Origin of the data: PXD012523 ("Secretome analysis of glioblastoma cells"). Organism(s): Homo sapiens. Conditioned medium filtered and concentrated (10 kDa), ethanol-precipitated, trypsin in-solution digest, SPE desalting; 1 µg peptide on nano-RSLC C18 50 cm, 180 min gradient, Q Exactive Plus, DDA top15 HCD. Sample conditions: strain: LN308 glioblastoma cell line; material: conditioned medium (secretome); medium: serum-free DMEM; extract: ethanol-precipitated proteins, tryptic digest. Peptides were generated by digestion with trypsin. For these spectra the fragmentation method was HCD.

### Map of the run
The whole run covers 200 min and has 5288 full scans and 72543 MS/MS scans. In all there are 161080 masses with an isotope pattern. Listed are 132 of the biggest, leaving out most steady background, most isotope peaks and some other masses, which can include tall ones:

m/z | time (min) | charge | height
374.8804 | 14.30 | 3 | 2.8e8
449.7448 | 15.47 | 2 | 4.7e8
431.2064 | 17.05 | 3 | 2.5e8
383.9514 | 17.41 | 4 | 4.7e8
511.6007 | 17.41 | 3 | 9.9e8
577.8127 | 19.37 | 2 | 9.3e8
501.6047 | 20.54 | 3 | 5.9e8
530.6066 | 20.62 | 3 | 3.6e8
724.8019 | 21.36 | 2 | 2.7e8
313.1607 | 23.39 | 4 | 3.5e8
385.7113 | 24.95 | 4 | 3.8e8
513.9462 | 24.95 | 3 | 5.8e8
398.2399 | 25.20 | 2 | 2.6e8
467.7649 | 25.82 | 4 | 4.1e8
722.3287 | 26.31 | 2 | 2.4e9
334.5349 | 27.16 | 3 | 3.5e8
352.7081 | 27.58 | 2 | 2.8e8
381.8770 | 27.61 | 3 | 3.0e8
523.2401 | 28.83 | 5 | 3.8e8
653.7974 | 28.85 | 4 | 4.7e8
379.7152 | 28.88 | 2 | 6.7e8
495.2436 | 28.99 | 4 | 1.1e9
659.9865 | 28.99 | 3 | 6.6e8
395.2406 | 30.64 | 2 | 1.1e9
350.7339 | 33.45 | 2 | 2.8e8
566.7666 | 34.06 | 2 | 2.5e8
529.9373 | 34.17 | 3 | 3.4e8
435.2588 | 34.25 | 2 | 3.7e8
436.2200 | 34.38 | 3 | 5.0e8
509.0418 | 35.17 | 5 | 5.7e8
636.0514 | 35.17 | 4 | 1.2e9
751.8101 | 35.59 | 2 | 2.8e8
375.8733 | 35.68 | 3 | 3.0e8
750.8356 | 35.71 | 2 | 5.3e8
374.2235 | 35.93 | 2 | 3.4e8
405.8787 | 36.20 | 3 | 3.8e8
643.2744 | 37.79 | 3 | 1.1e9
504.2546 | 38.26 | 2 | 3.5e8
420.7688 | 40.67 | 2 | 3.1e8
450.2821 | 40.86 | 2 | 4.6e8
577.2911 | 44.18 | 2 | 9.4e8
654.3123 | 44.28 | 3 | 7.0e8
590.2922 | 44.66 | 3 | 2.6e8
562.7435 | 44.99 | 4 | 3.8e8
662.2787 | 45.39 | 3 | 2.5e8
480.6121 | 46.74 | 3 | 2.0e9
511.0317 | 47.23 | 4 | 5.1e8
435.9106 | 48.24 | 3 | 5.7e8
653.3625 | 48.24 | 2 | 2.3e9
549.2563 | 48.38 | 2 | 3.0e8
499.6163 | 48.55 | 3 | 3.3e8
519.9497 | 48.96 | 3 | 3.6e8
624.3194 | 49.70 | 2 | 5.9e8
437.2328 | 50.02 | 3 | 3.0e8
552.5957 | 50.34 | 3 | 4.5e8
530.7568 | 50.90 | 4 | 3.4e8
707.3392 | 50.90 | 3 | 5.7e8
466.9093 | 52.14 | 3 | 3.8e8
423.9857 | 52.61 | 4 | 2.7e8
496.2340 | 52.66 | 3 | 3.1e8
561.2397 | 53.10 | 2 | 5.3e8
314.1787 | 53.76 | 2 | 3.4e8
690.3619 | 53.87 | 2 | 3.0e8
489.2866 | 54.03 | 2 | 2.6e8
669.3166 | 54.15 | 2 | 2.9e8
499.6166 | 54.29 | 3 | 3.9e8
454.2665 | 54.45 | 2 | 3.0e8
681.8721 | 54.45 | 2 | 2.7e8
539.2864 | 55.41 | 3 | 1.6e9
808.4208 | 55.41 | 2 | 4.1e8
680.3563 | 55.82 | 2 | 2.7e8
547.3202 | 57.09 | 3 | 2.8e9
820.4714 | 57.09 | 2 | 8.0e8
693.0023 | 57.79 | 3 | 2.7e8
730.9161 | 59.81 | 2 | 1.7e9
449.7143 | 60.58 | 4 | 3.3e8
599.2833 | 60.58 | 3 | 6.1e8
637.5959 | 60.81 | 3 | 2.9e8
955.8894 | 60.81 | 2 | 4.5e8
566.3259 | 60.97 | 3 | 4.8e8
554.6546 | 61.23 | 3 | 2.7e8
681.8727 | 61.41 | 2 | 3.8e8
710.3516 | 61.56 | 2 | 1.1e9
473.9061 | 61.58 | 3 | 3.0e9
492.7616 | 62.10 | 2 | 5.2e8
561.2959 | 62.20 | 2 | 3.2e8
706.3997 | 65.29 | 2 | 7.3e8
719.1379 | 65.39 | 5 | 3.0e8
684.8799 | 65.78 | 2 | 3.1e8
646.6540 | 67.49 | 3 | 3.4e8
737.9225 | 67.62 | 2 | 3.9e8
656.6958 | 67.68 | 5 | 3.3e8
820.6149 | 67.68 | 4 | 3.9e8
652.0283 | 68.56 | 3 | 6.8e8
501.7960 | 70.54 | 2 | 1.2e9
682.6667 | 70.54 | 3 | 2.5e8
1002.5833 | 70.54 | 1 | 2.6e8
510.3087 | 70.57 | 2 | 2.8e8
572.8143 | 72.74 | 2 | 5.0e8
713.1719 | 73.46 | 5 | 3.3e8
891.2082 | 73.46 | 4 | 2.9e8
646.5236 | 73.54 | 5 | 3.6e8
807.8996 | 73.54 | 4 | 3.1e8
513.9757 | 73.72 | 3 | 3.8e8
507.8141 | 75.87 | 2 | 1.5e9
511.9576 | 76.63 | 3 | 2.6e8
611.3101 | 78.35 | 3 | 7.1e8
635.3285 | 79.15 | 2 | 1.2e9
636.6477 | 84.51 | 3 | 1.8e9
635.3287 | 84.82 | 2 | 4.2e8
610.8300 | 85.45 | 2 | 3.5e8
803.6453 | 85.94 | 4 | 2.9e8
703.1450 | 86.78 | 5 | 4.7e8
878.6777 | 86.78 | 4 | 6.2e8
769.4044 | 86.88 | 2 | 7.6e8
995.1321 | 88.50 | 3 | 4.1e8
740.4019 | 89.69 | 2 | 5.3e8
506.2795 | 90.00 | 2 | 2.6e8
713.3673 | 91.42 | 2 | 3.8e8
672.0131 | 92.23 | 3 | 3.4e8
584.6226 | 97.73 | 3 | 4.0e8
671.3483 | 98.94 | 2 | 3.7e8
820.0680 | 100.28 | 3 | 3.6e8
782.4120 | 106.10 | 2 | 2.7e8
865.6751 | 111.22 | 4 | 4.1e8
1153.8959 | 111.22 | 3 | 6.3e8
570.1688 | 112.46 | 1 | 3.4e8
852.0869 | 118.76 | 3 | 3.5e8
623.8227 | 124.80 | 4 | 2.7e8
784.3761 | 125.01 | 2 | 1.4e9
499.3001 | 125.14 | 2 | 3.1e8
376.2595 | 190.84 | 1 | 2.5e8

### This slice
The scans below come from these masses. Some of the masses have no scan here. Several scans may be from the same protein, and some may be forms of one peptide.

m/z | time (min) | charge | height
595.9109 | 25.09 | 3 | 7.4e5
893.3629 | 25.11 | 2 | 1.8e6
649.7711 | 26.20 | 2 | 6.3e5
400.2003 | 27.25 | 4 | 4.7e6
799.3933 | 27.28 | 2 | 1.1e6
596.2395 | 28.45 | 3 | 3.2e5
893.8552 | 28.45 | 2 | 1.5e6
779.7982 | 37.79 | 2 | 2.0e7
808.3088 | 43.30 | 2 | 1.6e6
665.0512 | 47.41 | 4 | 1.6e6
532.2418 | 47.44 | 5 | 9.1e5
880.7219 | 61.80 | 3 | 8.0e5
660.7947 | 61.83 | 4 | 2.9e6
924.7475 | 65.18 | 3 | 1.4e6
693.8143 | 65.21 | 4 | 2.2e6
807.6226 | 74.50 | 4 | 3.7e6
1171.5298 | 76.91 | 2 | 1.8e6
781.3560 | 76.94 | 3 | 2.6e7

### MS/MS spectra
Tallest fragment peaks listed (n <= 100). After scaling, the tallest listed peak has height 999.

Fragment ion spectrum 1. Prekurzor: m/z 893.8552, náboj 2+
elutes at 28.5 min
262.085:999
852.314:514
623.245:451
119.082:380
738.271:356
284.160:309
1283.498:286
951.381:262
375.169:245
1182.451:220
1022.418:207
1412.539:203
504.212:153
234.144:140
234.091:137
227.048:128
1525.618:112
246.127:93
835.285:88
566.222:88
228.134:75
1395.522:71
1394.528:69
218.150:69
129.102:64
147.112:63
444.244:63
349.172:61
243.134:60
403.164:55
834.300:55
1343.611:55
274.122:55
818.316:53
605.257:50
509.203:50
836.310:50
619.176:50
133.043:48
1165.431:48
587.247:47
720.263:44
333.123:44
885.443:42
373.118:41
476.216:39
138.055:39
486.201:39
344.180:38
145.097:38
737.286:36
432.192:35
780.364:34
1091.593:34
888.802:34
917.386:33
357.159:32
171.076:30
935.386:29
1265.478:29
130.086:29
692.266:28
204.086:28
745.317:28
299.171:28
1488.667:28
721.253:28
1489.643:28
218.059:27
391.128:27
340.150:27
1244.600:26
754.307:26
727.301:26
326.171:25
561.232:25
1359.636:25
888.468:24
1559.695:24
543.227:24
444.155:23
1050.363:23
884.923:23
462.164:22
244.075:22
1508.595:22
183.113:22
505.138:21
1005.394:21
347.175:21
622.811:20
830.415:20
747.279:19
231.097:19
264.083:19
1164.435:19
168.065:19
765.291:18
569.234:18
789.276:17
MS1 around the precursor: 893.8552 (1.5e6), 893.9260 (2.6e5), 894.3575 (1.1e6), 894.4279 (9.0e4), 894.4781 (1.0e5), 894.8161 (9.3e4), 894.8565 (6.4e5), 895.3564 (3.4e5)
Assignment: TC(+57.02)IETC(+57.02)AVNN(+0.98)GGC(+57.02)DSK
Match confidence: 90%
Alternative assignments: TC(+57.02)IETC(+57.02)AVN(+0.98)NGGC(+57.02)DSK [5%]
From: Signal peptide, CUB and EGF-like domain-containing protein 3 (SCUBE3, Q8IX30)
Fragment annotation (best match): y1 147.11 | y2 234.14 | y3 349.17 | y4 509.20 | y5 566.22 | y6 623.25 | y7 738.27 | y8 852.31 | y9 951.38 | y10 1022.42 | y11 1182.45 | y12 1283.50 | y13 1412.54 | y14 1525.62 | b2 262.09 | b3 375.17 | b4 504.21 | b5 605.26 | b6 765.29 | b8 935.39 | y1-H2O 129.10 | y1-NH3 130.09 | y7-H2O 720.26 | y8-H2O 834.30 | y8-NH3 835.29 | y10-NH3 1005.39 | y11-H2O 1164.44 | y11-NH3 1165.43 | y12-H2O 1265.48 | y13-H2O 1394.53 | y13-NH3 1395.52 | y14-NH3 1508.60 | y14-H2O++ 754.31 | b2-H2O 244.08 | b3-H2O 357.16 | b4-H2O 486.20 | b5-H2O 587.25 | b6-H2O 747.28 | b7-H2O 818.32 | b8-H2O 917.39 | a2 234.09 | a3 347.18 | a4 476.22 | int. GC(+57.02) 218.06 | int. ET 231.10 | int. IE 243.13 | int. C(+57.02)I-CO 246.13 | int. C(+57.02)I 274.12 | int. IET-H2O 326.17 | int. TC(+57.02)A 333.12 | int. IET 344.18 | int. ETC(+57.02)-H2O 373.12 | int. ETC(+57.02) 391.13 | int. C(+57.02)IE 403.16 | int. TC(+57.02)AV 432.19 | int. ETC(+57.02)A 462.16 | C(cam) immonium 133.04

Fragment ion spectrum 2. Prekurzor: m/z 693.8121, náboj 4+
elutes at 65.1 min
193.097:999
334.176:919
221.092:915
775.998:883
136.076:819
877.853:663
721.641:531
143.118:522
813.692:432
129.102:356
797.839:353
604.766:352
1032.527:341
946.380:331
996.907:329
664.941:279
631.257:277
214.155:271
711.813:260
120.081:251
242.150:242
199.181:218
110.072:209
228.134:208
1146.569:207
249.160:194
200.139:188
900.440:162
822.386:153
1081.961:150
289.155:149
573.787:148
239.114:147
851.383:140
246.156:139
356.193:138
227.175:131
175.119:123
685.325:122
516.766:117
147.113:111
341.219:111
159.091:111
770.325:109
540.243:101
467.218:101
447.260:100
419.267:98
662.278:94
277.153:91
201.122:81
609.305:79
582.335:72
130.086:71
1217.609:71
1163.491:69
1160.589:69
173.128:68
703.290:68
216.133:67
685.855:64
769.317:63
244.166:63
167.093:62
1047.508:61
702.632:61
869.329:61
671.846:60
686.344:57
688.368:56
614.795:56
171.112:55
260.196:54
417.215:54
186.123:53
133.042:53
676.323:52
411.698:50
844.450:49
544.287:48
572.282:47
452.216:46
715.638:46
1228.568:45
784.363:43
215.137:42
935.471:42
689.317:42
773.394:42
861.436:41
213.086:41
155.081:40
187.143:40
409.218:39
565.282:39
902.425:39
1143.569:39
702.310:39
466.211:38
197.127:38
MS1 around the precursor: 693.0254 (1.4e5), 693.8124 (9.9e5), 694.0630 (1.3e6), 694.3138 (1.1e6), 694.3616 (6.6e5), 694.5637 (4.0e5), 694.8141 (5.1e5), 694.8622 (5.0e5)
Assignment: GYLLYGITHC(+57.02)GDVDEC(+57.02)SINRGGC(+57.02)R
Match confidence: 99%
Alternative assignments: none found
From: Signal peptide, CUB and EGF-like domain-containing protein 3 (SCUBE3, Q8IX30)
Fragment annotation: y1 175.12 | y9++ 540.24 | y10++ 604.77 | y11++ 662.28 | y12++ 711.81 | y14++ 797.84 | y15++ 877.85 | y16++ 946.38 | y16+++ 631.26 | y17++ 996.91 | y17+++ 664.94 | y18+++ 702.63 | y19++ 1081.96 | y19+++ 721.64 | y20++ 1163.49 | y20+++ 776.00 | y21+++ 813.69 | y22+++ 851.38 | b2 221.09 | b3 334.18 | b4 447.26 | y6-NH3 702.31 | y8-NH3 902.43 | a2 193.10 | a4 419.27 | int. GI-CO 143.12 | int. GI 171.11 | int. SI-CO 173.13 | int. IT-CO 187.14 | int. IT-H2O 197.13 | int. LL-CO 199.18 | int. IN-CO 200.14 | int. SI 201.12 | int. IT 215.14 | int. LL 227.18 | int. IN 228.13 | int. TH 239.11 | int. YL-CO 249.16 | int. YL 277.15 | int. GITH 409.22 | H immonium 110.07 | C(cam) immonium 133.04 | Y immonium 136.08

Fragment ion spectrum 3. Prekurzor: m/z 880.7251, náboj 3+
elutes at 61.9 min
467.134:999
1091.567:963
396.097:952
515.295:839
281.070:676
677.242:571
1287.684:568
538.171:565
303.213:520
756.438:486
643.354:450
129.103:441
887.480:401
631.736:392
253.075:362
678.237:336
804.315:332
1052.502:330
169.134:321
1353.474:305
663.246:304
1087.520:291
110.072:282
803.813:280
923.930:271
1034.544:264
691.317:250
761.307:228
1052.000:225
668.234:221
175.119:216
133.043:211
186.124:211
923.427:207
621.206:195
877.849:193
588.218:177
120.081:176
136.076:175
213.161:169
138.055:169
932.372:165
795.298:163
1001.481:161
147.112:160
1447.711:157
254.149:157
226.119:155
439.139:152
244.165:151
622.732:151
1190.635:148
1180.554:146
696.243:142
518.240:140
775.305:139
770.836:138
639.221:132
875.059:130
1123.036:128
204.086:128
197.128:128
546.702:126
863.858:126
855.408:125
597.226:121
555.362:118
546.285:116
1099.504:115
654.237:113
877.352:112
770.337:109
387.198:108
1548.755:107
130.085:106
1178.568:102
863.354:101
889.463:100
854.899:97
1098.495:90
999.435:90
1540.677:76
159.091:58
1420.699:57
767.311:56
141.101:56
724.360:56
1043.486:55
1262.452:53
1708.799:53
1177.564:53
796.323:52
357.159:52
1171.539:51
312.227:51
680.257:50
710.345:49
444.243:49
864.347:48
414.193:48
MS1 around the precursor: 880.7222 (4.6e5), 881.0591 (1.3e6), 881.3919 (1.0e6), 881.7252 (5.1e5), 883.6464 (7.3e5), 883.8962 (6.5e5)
Assignment: C(+39.99)HDAATGVHC(+57.02)TC(+57.02)PVGFMLQPDRK
Match confidence: 75%
Alternative assignments: none of these [25%]
From: Signal peptide, CUB and EGF-like domain-containing protein 3 (SCUBE3, Q8IX30), if the peptide is right
Fragment annotation: y1 147.11 | y2 303.21 | y4 515.30 | y5 643.35 | y6 756.44 | y7 887.48 | y7++ 444.24 | y8 1034.54 | y9 1091.57 | y9++ 546.29 | y10 1190.64 | y11 1287.68 | y12 1447.71 | y12++ 724.36 | y13 1548.76 | y14 1708.80 | y14++ 854.90 | y15++ 923.43 | y17++ 1001.48 | y18++ 1052.00 | y19++ 1087.52 | y20++ 1123.04 | y21++ 1180.55 | b2 281.07 | b3 396.10 | b4 467.13 | b5 538.17 | b6 639.22 | b7 696.24 | b8 795.30 | b9 932.37 | b10++ 546.70 | b11++ 597.23 | b12 1353.47 | b12++ 677.24 | b14++ 775.31 | b15++ 803.81 | b16++ 877.35 | y1-H2O 129.10 | y1-NH3 130.09 | y18-NH3++ 1043.49 | y21-H2O++ 1171.54 | b6-H2O 621.21 | b7-H2O 678.24 | b11-H2O++ 588.22 | b12-H2O++ 668.23 | a2 253.08 | a4 439.14 | a8 767.31 | prec-NH3+++ 875.06 | int. PV-CO 169.13 | int. PV 197.13 | int. QP 226.12 | int. PVG 254.15 | int. C(+57.02)PV 357.16 | H immonium 110.07 | F immonium 120.08 | C(cam) immonium 133.04 | b15++ isotope 804.32 | y14++ isotope 855.41 | b16++ isotope 877.85 | y15++ isotope 923.93 | y18++ isotope 1052.50

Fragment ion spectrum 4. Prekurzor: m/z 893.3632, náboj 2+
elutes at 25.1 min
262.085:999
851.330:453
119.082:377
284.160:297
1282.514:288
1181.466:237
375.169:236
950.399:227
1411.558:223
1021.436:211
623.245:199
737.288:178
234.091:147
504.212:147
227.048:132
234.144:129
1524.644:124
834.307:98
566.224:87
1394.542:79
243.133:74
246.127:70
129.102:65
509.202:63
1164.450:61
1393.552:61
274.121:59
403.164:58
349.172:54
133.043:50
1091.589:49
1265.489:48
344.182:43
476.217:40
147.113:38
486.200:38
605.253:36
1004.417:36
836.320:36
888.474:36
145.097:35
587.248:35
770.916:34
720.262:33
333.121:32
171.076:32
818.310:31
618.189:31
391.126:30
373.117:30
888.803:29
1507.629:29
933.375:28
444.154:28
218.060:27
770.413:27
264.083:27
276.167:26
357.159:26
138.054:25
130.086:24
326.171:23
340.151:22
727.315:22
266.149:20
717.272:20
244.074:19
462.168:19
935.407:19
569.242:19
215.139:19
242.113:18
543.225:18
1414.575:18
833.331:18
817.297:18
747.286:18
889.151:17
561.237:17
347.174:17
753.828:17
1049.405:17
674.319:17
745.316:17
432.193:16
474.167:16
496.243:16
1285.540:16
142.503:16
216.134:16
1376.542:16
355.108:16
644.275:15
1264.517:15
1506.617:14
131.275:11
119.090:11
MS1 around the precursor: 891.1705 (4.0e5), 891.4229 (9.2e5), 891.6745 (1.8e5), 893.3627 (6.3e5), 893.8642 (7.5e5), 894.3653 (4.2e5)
Compared with scan 1, the neutral mass is about 0.98 Da lighter. The peaks in common include that scan's b3, b4, y1, y2, y3, y4, y5 and y6. Moved by the same mass: scan 1's y7 to 737.29, y8 to 851.33, y9 to 950.40, y10 to 1021.44, y11 to 1181.47.
Assignment: TC(+57.02)IETC(+57.02)AVNNGGC(+57.02)DSK
Match confidence: 99%
Alternative assignments: none found
From: Signal peptide, CUB and EGF-like domain-containing protein 3 (SCUBE3, Q8IX30)
Fragment annotation: y1 147.11 | y2 234.14 | y3 349.17 | y4 509.20 | y5 566.22 | y6 623.25 | y7 737.29 | y8 851.33 | y9 950.40 | y10 1021.44 | y11 1181.47 | y12 1282.51 | y13 1411.56 | y14 1524.64 | b2 262.09 | b3 375.17 | b4 504.21 | b7 836.32 | y1-H2O 129.10 | y1-NH3 130.09 | y2-H2O 216.13 | y7-NH3 720.26 | y8-NH3 834.31 | y9-NH3 933.38 | y10-NH3 1004.42 | y11-NH3 1164.45 | y12-NH3 1265.49 | y13-H2O 1393.55 | y13-NH3 1394.54 | y14-H2O 1506.62 | b2-H2O 244.07 | b3-H2O 357.16 | b4-H2O 486.20 | b5-H2O 587.25 | b6-H2O 747.29 | b7-H2O 818.31 | a2 234.09 | a3 347.17 | a4 476.22 | int. IE-CO 215.14 | int. GC(+57.02) 218.06 | int. IE 243.13 | int. C(+57.02)I-CO 246.13 | int. C(+57.02)I 274.12 | int. IET-H2O 326.17 | int. TC(+57.02)A 333.12 | int. IET 344.18 | int. ETC(+57.02)-H2O 373.12 | int. ETC(+57.02) 391.13 | int. C(+57.02)IE 403.16 | int. TC(+57.02)AV 432.19 | int. ETC(+57.02)A 462.17 | C(cam) immonium 133.04

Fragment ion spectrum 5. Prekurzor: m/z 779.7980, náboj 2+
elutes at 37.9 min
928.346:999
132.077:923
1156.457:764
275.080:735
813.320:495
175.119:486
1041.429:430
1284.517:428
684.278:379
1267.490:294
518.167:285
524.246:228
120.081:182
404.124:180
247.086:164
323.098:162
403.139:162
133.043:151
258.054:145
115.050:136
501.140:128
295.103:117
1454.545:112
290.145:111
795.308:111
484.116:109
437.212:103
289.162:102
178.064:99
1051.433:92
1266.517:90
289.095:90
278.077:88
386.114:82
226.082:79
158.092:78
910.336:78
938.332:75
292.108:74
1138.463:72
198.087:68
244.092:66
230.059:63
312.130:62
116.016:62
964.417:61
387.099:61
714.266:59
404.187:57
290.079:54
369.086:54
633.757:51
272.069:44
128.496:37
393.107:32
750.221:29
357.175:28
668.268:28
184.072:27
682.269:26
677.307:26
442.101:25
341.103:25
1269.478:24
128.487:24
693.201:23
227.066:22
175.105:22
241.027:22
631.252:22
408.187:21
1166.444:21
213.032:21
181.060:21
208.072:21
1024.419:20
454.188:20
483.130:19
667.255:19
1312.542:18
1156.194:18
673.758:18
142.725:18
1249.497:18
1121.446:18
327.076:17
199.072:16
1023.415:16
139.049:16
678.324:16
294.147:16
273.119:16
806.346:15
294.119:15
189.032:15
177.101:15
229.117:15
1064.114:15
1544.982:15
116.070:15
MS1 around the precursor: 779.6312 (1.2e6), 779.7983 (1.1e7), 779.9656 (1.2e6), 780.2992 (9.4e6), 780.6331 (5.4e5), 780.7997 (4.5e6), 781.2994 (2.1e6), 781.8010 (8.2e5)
Assignment: NC(+57.02)QDIDEC(+57.02)SFDR
Match confidence: 99%
Alternative assignments: none found
From: Signal peptide, CUB and EGF-like domain-containing protein 3 (SCUBE3, Q8IX30)
Fragment annotation: y1 175.12 | y2 290.15 | y3 437.21 | y4 524.25 | y5 684.28 | y6 813.32 | y7 928.35 | y8 1041.43 | y9 1156.46 | y10 1284.52 | b2 275.08 | b3 403.14 | b4 518.17 | b5 631.25 | y1-NH3 158.09 | y2-NH3 273.12 | y5-NH3 667.26 | y6-H2O 795.31 | y7-H2O 910.34 | y8-H2O 1023.42 | y10-H2O 1266.52 | y10-NH3 1267.49 | y10-H2O++ 633.76 | y11-NH3++ 714.27 | b2-NH3 258.05 | b3-NH3 386.11 | b4-NH3 501.14 | a2 247.09 | int. DI 229.12 | int. QD 244.09 | int. EC(+57.02)-H2O 272.07 | int. C(+57.02)Q 289.10 | int. EC(+57.02) 290.08 | int. QDI 357.18 | int. C(+57.02)QD 404.12 | F immonium 120.08 | C(cam) immonium 133.04 | y8-H2O isotope 1024.42

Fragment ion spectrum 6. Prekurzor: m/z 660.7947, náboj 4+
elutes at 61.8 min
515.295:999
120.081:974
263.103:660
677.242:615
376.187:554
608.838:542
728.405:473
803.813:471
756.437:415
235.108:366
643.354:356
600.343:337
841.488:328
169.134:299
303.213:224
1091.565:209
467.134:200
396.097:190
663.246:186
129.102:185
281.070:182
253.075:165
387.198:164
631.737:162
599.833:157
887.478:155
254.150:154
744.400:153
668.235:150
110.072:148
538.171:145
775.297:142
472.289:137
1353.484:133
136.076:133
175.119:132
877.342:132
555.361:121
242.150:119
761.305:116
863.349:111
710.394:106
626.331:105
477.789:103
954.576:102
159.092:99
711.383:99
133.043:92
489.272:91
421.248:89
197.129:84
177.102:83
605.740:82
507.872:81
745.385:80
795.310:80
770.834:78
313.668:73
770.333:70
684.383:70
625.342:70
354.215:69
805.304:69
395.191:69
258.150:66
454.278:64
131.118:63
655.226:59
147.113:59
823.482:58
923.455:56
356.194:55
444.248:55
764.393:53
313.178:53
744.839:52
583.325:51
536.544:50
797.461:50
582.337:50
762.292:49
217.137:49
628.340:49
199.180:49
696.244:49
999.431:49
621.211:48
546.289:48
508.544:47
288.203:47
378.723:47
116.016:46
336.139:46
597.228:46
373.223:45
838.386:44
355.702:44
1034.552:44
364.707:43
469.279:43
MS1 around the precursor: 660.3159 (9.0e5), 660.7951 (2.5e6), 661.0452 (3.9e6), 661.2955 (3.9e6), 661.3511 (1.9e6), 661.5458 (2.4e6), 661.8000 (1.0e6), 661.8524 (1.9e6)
Assignment: C(+39.99)HDAATGVHC(+57.02)TC(+57.02)PVGFMLQPDRK
Match confidence: 75%
Alternative assignments: none of these [25%]
From: Signal peptide, CUB and EGF-like domain-containing protein 3 (SCUBE3, Q8IX30), if the peptide is right
Fragment annotation: y1 147.11 | y2 303.21 | y4 515.30 | y4++ 258.15 | y5 643.35 | y6 756.44 | y6++ 378.72 | y7 887.48 | y7++ 444.25 | y8 1034.55 | y9 1091.57 | y9++ 546.29 | b2 281.07 | b3 396.10 | b4 467.13 | b5 538.17 | b7 696.24 | b8 795.31 | b11++ 597.23 | b12 1353.48 | b12++ 677.24 | b14++ 775.30 | b15++ 803.81 | b16++ 877.34 | y1-H2O 129.10 | y5-H2O 625.34 | y5-NH3 626.33 | y5-H2O++ 313.18 | y5-NH3++ 313.67 | b6-H2O 621.21 | b12-H2O++ 668.24 | a1 116.02 | a2 253.08 | int. PV-CO 169.13 | int. PV 197.13 | int. LQ 242.15 | int. PVG 254.15 | int. GFM 336.14 | H immonium 110.07 | F immonium 120.08 | C(cam) immonium 133.04

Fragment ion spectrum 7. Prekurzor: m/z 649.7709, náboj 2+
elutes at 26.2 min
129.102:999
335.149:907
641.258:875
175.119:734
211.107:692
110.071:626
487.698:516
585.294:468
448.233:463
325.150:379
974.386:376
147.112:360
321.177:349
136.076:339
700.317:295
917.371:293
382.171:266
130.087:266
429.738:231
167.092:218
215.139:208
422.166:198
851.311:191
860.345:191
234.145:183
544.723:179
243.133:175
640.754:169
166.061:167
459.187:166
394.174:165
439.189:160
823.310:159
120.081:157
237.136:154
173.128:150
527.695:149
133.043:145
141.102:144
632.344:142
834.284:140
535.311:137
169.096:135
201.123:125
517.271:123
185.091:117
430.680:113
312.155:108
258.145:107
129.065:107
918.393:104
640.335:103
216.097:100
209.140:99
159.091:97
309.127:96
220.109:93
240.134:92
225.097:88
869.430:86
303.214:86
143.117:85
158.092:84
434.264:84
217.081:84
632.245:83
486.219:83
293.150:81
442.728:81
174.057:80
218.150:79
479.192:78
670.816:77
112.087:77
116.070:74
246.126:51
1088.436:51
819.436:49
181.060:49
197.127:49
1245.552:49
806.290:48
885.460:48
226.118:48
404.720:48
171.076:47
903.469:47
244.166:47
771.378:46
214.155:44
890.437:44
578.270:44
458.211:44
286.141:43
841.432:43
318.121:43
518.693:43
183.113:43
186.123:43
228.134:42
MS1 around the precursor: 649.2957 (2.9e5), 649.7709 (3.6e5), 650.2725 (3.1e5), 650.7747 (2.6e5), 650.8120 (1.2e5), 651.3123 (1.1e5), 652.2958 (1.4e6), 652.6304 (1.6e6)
Assignment: LN(-17.03)NGGC(+57.02)DHIC(+57.02)R
Match confidence: 75%
Alternative assignments: none of these [25%]
From: Signal peptide, CUB and EGF-like domain-containing protein 3 (SCUBE3, Q8IX30), if the peptide is right
Fragment annotation: y1 175.12 | y2 335.15 | y3 448.23 | y4 585.29 | y5 700.32 | y6 860.35 | y6++ 430.68 | y7 917.37 | y7++ 459.19 | y8 974.39 | y8++ 487.70 | y9 1088.44 | y9++ 544.72 | b2 211.11 | b3 325.15 | b4 382.17 | b5 439.19 | b8 851.31 | y1-NH3 158.09 | y2-NH3 318.12 | y8-NH3++ 479.19 | b5-NH3 422.17 | b8-NH3 834.28 | a2 183.11 | a8 823.31 | prec-NH3++ 641.26 | H immonium 110.07 | R-NH3 immonium 112.09 | C(cam) immonium 133.04

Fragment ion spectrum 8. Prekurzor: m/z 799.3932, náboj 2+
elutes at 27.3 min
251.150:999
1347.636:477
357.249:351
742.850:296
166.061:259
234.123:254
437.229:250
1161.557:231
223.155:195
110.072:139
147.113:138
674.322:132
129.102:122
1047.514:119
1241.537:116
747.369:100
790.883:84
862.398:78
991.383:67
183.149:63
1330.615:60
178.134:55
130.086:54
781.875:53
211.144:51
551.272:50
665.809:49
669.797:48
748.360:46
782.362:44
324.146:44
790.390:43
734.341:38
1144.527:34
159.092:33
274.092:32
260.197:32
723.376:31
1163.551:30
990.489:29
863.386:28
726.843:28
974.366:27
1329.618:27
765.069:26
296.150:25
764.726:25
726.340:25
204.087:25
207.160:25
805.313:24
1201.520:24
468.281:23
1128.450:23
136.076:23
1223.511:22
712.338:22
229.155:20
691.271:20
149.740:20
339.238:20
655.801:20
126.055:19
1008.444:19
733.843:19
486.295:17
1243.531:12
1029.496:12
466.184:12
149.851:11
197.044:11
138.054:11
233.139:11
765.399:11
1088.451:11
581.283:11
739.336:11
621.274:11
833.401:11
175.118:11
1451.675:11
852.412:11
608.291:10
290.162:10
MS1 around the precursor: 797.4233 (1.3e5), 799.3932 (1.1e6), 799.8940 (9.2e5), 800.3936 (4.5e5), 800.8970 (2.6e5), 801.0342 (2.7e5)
Assignment: LHWNGKDC(+57.02)TEPLK
Match confidence: 99%
Alternative assignments: none found
From: Signal peptide, CUB and EGF-like domain-containing protein 3 (SCUBE3, Q8IX30)
Fragment annotation: y1 147.11 | y2 260.20 | y3 357.25 | y4 486.30 | y6 747.37 | y7 862.40 | y8 990.49 | y9 1047.51 | y10 1161.56 | y10++ 581.28 | y11 1347.64 | y11++ 674.32 | y12++ 742.85 | b2 251.15 | b3 437.23 | b4 551.27 | b5 608.29 | b10 1241.54 | b10++ 621.27 | b11++ 669.80 | b12 1451.68 | b12++ 726.34 | y1-H2O 129.10 | y1-NH3 130.09 | y3-H2O 339.24 | y4-H2O 468.28 | y9-H2O 1029.50 | y10-NH3 1144.53 | y11-H2O 1329.62 | y11-NH3 1330.62 | y11-NH3++ 665.81 | y12-H2O++ 733.84 | y12-NH3++ 734.34 | b2-H2O 233.14 | b7-H2O 833.40 | a2 223.16 | prec-H2O++ 790.39 | prec-NH3++ 790.88 | int. PL-CO 183.15 | int. PL 211.14 | int. HW-CO 296.15 | int. HW 324.15 | H immonium 110.07 | W immonium 159.09 | b12++ isotope 726.84

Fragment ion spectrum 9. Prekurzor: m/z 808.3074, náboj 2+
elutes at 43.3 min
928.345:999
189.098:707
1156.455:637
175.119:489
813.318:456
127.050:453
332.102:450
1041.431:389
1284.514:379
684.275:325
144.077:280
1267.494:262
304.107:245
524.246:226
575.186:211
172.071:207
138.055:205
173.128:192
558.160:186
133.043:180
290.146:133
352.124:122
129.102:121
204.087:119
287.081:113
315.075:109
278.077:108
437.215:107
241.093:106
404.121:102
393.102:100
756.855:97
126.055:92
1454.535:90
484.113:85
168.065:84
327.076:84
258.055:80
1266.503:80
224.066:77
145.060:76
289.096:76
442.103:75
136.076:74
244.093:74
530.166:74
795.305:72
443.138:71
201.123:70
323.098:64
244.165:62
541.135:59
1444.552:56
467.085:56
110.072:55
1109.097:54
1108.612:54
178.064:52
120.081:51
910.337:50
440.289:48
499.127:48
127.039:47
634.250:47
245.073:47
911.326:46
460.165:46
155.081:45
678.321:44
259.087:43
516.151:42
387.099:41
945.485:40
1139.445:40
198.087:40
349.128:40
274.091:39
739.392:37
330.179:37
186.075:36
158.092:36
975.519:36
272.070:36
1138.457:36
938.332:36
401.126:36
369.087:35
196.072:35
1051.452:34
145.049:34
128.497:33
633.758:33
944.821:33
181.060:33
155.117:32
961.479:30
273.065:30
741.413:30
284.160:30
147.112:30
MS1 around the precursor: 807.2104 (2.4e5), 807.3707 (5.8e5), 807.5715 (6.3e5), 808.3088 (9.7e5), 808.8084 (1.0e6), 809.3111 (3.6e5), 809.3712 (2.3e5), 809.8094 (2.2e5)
Against scan 5, the neutral mass is about 57.02 Da heavier. The peaks in common include that scan's y3, y4, y5, y6, y7, y8, y9 and y10. Shifted by that mass: scan 5's b2 to 332.10, b3 to 460.17, b4 to 575.19.
Assignment: (+57.02)-NC(+57.02)QDIDEC(+57.02)SFDR
Match confidence: 85%
Alternative assignments: none of these [15%]
From: Signal peptide, CUB and EGF-like domain-containing protein 3 (SCUBE3, Q8IX30)
Fragment annotation: y1 175.12 | y2 290.15 | y3 437.22 | y4 524.25 | y5 684.28 | y6 813.32 | y7 928.35 | y8 1041.43 | y9 1156.46 | y10 1284.51 | y11 1444.55 | b1 172.07 | b2 332.10 | b3 460.17 | b4 575.19 | y1-NH3 158.09 | y6-H2O 795.31 | y7-H2O 910.34 | y7-NH3 911.33 | y10-H2O 1266.50 | y10-NH3 1267.49 | y10-H2O++ 633.76 | y10-NH3++ 634.25 | b2-NH3 315.08 | b3-NH3 443.14 | b4-NH3 558.16 | a1 144.08 | a2 304.11 | int. QD 244.09 | int. C(+57.02)Q 289.10 | int. C(+57.02)QD 404.12 | F immonium 120.08 | C(cam) immonium 133.04

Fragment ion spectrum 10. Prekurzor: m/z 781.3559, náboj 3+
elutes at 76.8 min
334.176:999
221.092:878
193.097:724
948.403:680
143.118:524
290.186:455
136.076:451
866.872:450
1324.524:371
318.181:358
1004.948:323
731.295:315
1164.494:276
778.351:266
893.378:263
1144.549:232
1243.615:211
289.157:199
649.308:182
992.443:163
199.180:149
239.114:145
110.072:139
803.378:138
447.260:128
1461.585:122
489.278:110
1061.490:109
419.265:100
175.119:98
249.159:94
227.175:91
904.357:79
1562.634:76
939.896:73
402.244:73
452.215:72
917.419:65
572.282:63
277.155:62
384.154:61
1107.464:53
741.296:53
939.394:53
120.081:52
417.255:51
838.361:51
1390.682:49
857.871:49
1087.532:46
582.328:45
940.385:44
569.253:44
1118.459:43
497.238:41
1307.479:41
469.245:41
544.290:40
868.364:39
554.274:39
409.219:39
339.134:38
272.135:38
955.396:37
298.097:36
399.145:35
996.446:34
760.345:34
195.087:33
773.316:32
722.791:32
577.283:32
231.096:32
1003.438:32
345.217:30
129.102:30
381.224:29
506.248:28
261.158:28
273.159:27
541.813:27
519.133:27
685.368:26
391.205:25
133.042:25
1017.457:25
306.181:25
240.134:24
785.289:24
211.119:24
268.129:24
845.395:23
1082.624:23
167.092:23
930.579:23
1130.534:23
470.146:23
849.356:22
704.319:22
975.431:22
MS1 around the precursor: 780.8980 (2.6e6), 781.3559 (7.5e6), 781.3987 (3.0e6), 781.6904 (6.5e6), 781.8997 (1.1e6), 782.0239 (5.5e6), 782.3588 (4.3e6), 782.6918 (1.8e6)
Against scan 2, the neutral mass is about 430.17 Da lighter. The peaks in common include that scan's b2, b3, b4 and y1. Shifted by that mass, divided by the ion's charge: scan 2's y16++ to 731.30 (y12++ here), y19++ to 866.87 (y15++ here), y20++ to 948.40 (y16++ here).
Assignment: GYLLYGITHC(+57.02)GDVDEC(+57.02)SINR
Match confidence: 99%
Alternative assignments: none found
From: Signal peptide, CUB and EGF-like domain-containing protein 3 (SCUBE3, Q8IX30)
Fragment annotation: y1 175.12 | y3 402.24 | y4 489.28 | y5 649.31 | y6 778.35 | y7 893.38 | y8 992.44 | y9 1107.46 | y10 1164.49 | y11 1324.52 | y12 1461.59 | y12++ 731.30 | y13 1562.63 | y14++ 838.36 | y15++ 866.87 | y16++ 948.40 | y17++ 1004.95 | y18++ 1061.49 | b2 221.09 | b3 334.18 | b4 447.26 | y2-NH3 272.14 | y6-H2O 760.35 | y15-H2O++ 857.87 | y16-H2O++ 939.39 | y16-NH3++ 939.90 | a2 193.10 | a3 306.18 | a4 419.27 | int. LL-CO 199.18 | int. TH-CO 211.12 | int. LL 227.18 | int. TH 239.11 | int. YL-CO 249.16 | int. YL 277.16 | int. HC(+57.02) 298.10 | int. THC(+57.02) 399.15 | int. GITH 409.22 | int. HC(+57.02)GD 470.15 | H immonium 110.07 | C(cam) immonium 133.04 | Y immonium 136.08

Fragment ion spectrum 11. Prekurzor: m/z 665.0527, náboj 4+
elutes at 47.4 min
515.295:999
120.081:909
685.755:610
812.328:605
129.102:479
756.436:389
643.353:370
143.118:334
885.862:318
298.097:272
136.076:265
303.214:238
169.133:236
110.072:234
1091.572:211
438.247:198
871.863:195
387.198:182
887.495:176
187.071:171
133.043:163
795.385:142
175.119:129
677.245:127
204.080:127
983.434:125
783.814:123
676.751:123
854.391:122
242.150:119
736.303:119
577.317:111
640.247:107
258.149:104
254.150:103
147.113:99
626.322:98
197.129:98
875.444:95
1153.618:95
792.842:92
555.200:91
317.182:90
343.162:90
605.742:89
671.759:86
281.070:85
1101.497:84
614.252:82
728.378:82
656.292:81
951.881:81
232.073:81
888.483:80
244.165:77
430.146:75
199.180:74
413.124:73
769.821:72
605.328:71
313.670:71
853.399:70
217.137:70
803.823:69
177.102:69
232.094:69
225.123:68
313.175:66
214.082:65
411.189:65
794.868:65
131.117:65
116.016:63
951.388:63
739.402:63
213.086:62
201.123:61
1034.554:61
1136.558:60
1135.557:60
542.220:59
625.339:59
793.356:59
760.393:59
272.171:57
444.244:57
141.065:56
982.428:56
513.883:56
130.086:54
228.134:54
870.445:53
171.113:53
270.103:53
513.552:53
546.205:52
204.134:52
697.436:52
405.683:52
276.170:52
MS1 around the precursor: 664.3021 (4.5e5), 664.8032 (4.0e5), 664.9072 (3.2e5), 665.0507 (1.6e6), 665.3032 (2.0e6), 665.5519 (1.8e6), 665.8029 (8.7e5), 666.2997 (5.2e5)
Assignment: C(+57.02)HDAATGVHC(+57.02)TC(+57.02)PVGFMLQPDRK
Match confidence: 99%
Alternative assignments: none found
From: Signal peptide, CUB and EGF-like domain-containing protein 3 (SCUBE3, Q8IX30)
Fragment annotation: y1 147.11 | y2 303.21 | y4 515.30 | y4++ 258.15 | y5 643.35 | y6 756.44 | y7++ 444.24 | y8 1034.55 | y9 1091.57 | b2 298.10 | b3 413.12 | b5 555.20 | b8 812.33 | b11++ 605.74 | b12++ 685.76 | b14++ 783.81 | b16++ 885.86 | b17++ 951.39 | y1-H2O 129.10 | y1-NH3 130.09 | y5-H2O 625.34 | y5-NH3 626.32 | y5-H2O++ 313.18 | y5-NH3++ 313.67 | y6-NH3 739.40 | y7-NH3 870.45 | b10-H2O++ 546.21 | b12-H2O++ 676.75 | a1 133.04 | a2 270.10 | int. PV-CO 169.13 | int. DA 187.07 | int. PV 197.13 | int. PD 213.09 | int. LQ 242.15 | int. PVG 254.15 | H immonium 110.07 | F immonium 120.08

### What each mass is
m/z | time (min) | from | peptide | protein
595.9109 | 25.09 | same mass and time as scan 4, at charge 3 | TC(+57.02)IETC(+57.02)AVNNGGC(+57.02)DSK | SCUBE3
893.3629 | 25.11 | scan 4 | TC(+57.02)IETC(+57.02)AVNNGGC(+57.02)DSK | SCUBE3
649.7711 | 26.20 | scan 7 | LN(-17.03)NGGC(+57.02)DHIC(+57.02)R (uncertain) | SCUBE3, if the peptide is right
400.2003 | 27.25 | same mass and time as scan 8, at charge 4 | LHWNGKDC(+57.02)TEPLK | SCUBE3
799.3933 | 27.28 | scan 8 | LHWNGKDC(+57.02)TEPLK | SCUBE3
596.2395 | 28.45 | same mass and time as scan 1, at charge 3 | TC(+57.02)IETC(+57.02)AVNN(+0.98)GGC(+57.02)DSK (site uncertain) | SCUBE3
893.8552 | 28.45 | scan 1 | TC(+57.02)IETC(+57.02)AVNN(+0.98)GGC(+57.02)DSK (site uncertain) | SCUBE3
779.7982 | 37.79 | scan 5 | NC(+57.02)QDIDEC(+57.02)SFDR | SCUBE3
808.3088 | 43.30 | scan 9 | (+57.02)-NC(+57.02)QDIDEC(+57.02)SFDR | SCUBE3
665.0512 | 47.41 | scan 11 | C(+57.02)HDAATGVHC(+57.02)TC(+57.02)PVGFMLQPDRK | SCUBE3
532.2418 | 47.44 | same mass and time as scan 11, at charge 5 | C(+57.02)HDAATGVHC(+57.02)TC(+57.02)PVGFMLQPDRK | SCUBE3
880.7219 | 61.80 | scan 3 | C(+39.99)HDAATGVHC(+57.02)TC(+57.02)PVGFMLQPDRK (uncertain) | SCUBE3, if the peptide is right
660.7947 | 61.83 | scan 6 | C(+39.99)HDAATGVHC(+57.02)TC(+57.02)PVGFMLQPDRK (uncertain) | SCUBE3, if the peptide is right
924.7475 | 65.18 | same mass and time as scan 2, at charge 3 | GYLLYGITHC(+57.02)GDVDEC(+57.02)SINRGGC(+57.02)R | SCUBE3
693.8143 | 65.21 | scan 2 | GYLLYGITHC(+57.02)GDVDEC(+57.02)SINRGGC(+57.02)R | SCUBE3
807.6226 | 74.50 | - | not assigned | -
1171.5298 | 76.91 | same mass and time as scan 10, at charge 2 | GYLLYGITHC(+57.02)GDVDEC(+57.02)SINR | SCUBE3
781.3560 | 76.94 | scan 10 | GYLLYGITHC(+57.02)GDVDEC(+57.02)SINR | SCUBE3

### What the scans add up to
- Scans 1, 2, 4, 5, 8, 9, 10 and 11: 6 peptides of Signal peptide, CUB and EGF-like domain-containing protein 3 (SCUBE3, Q8IX30). These scans cover residues 235-273, 315-326, 346-369 and 390-402 of its 993 residues. Scans 3, 6 and 7 may belong here too.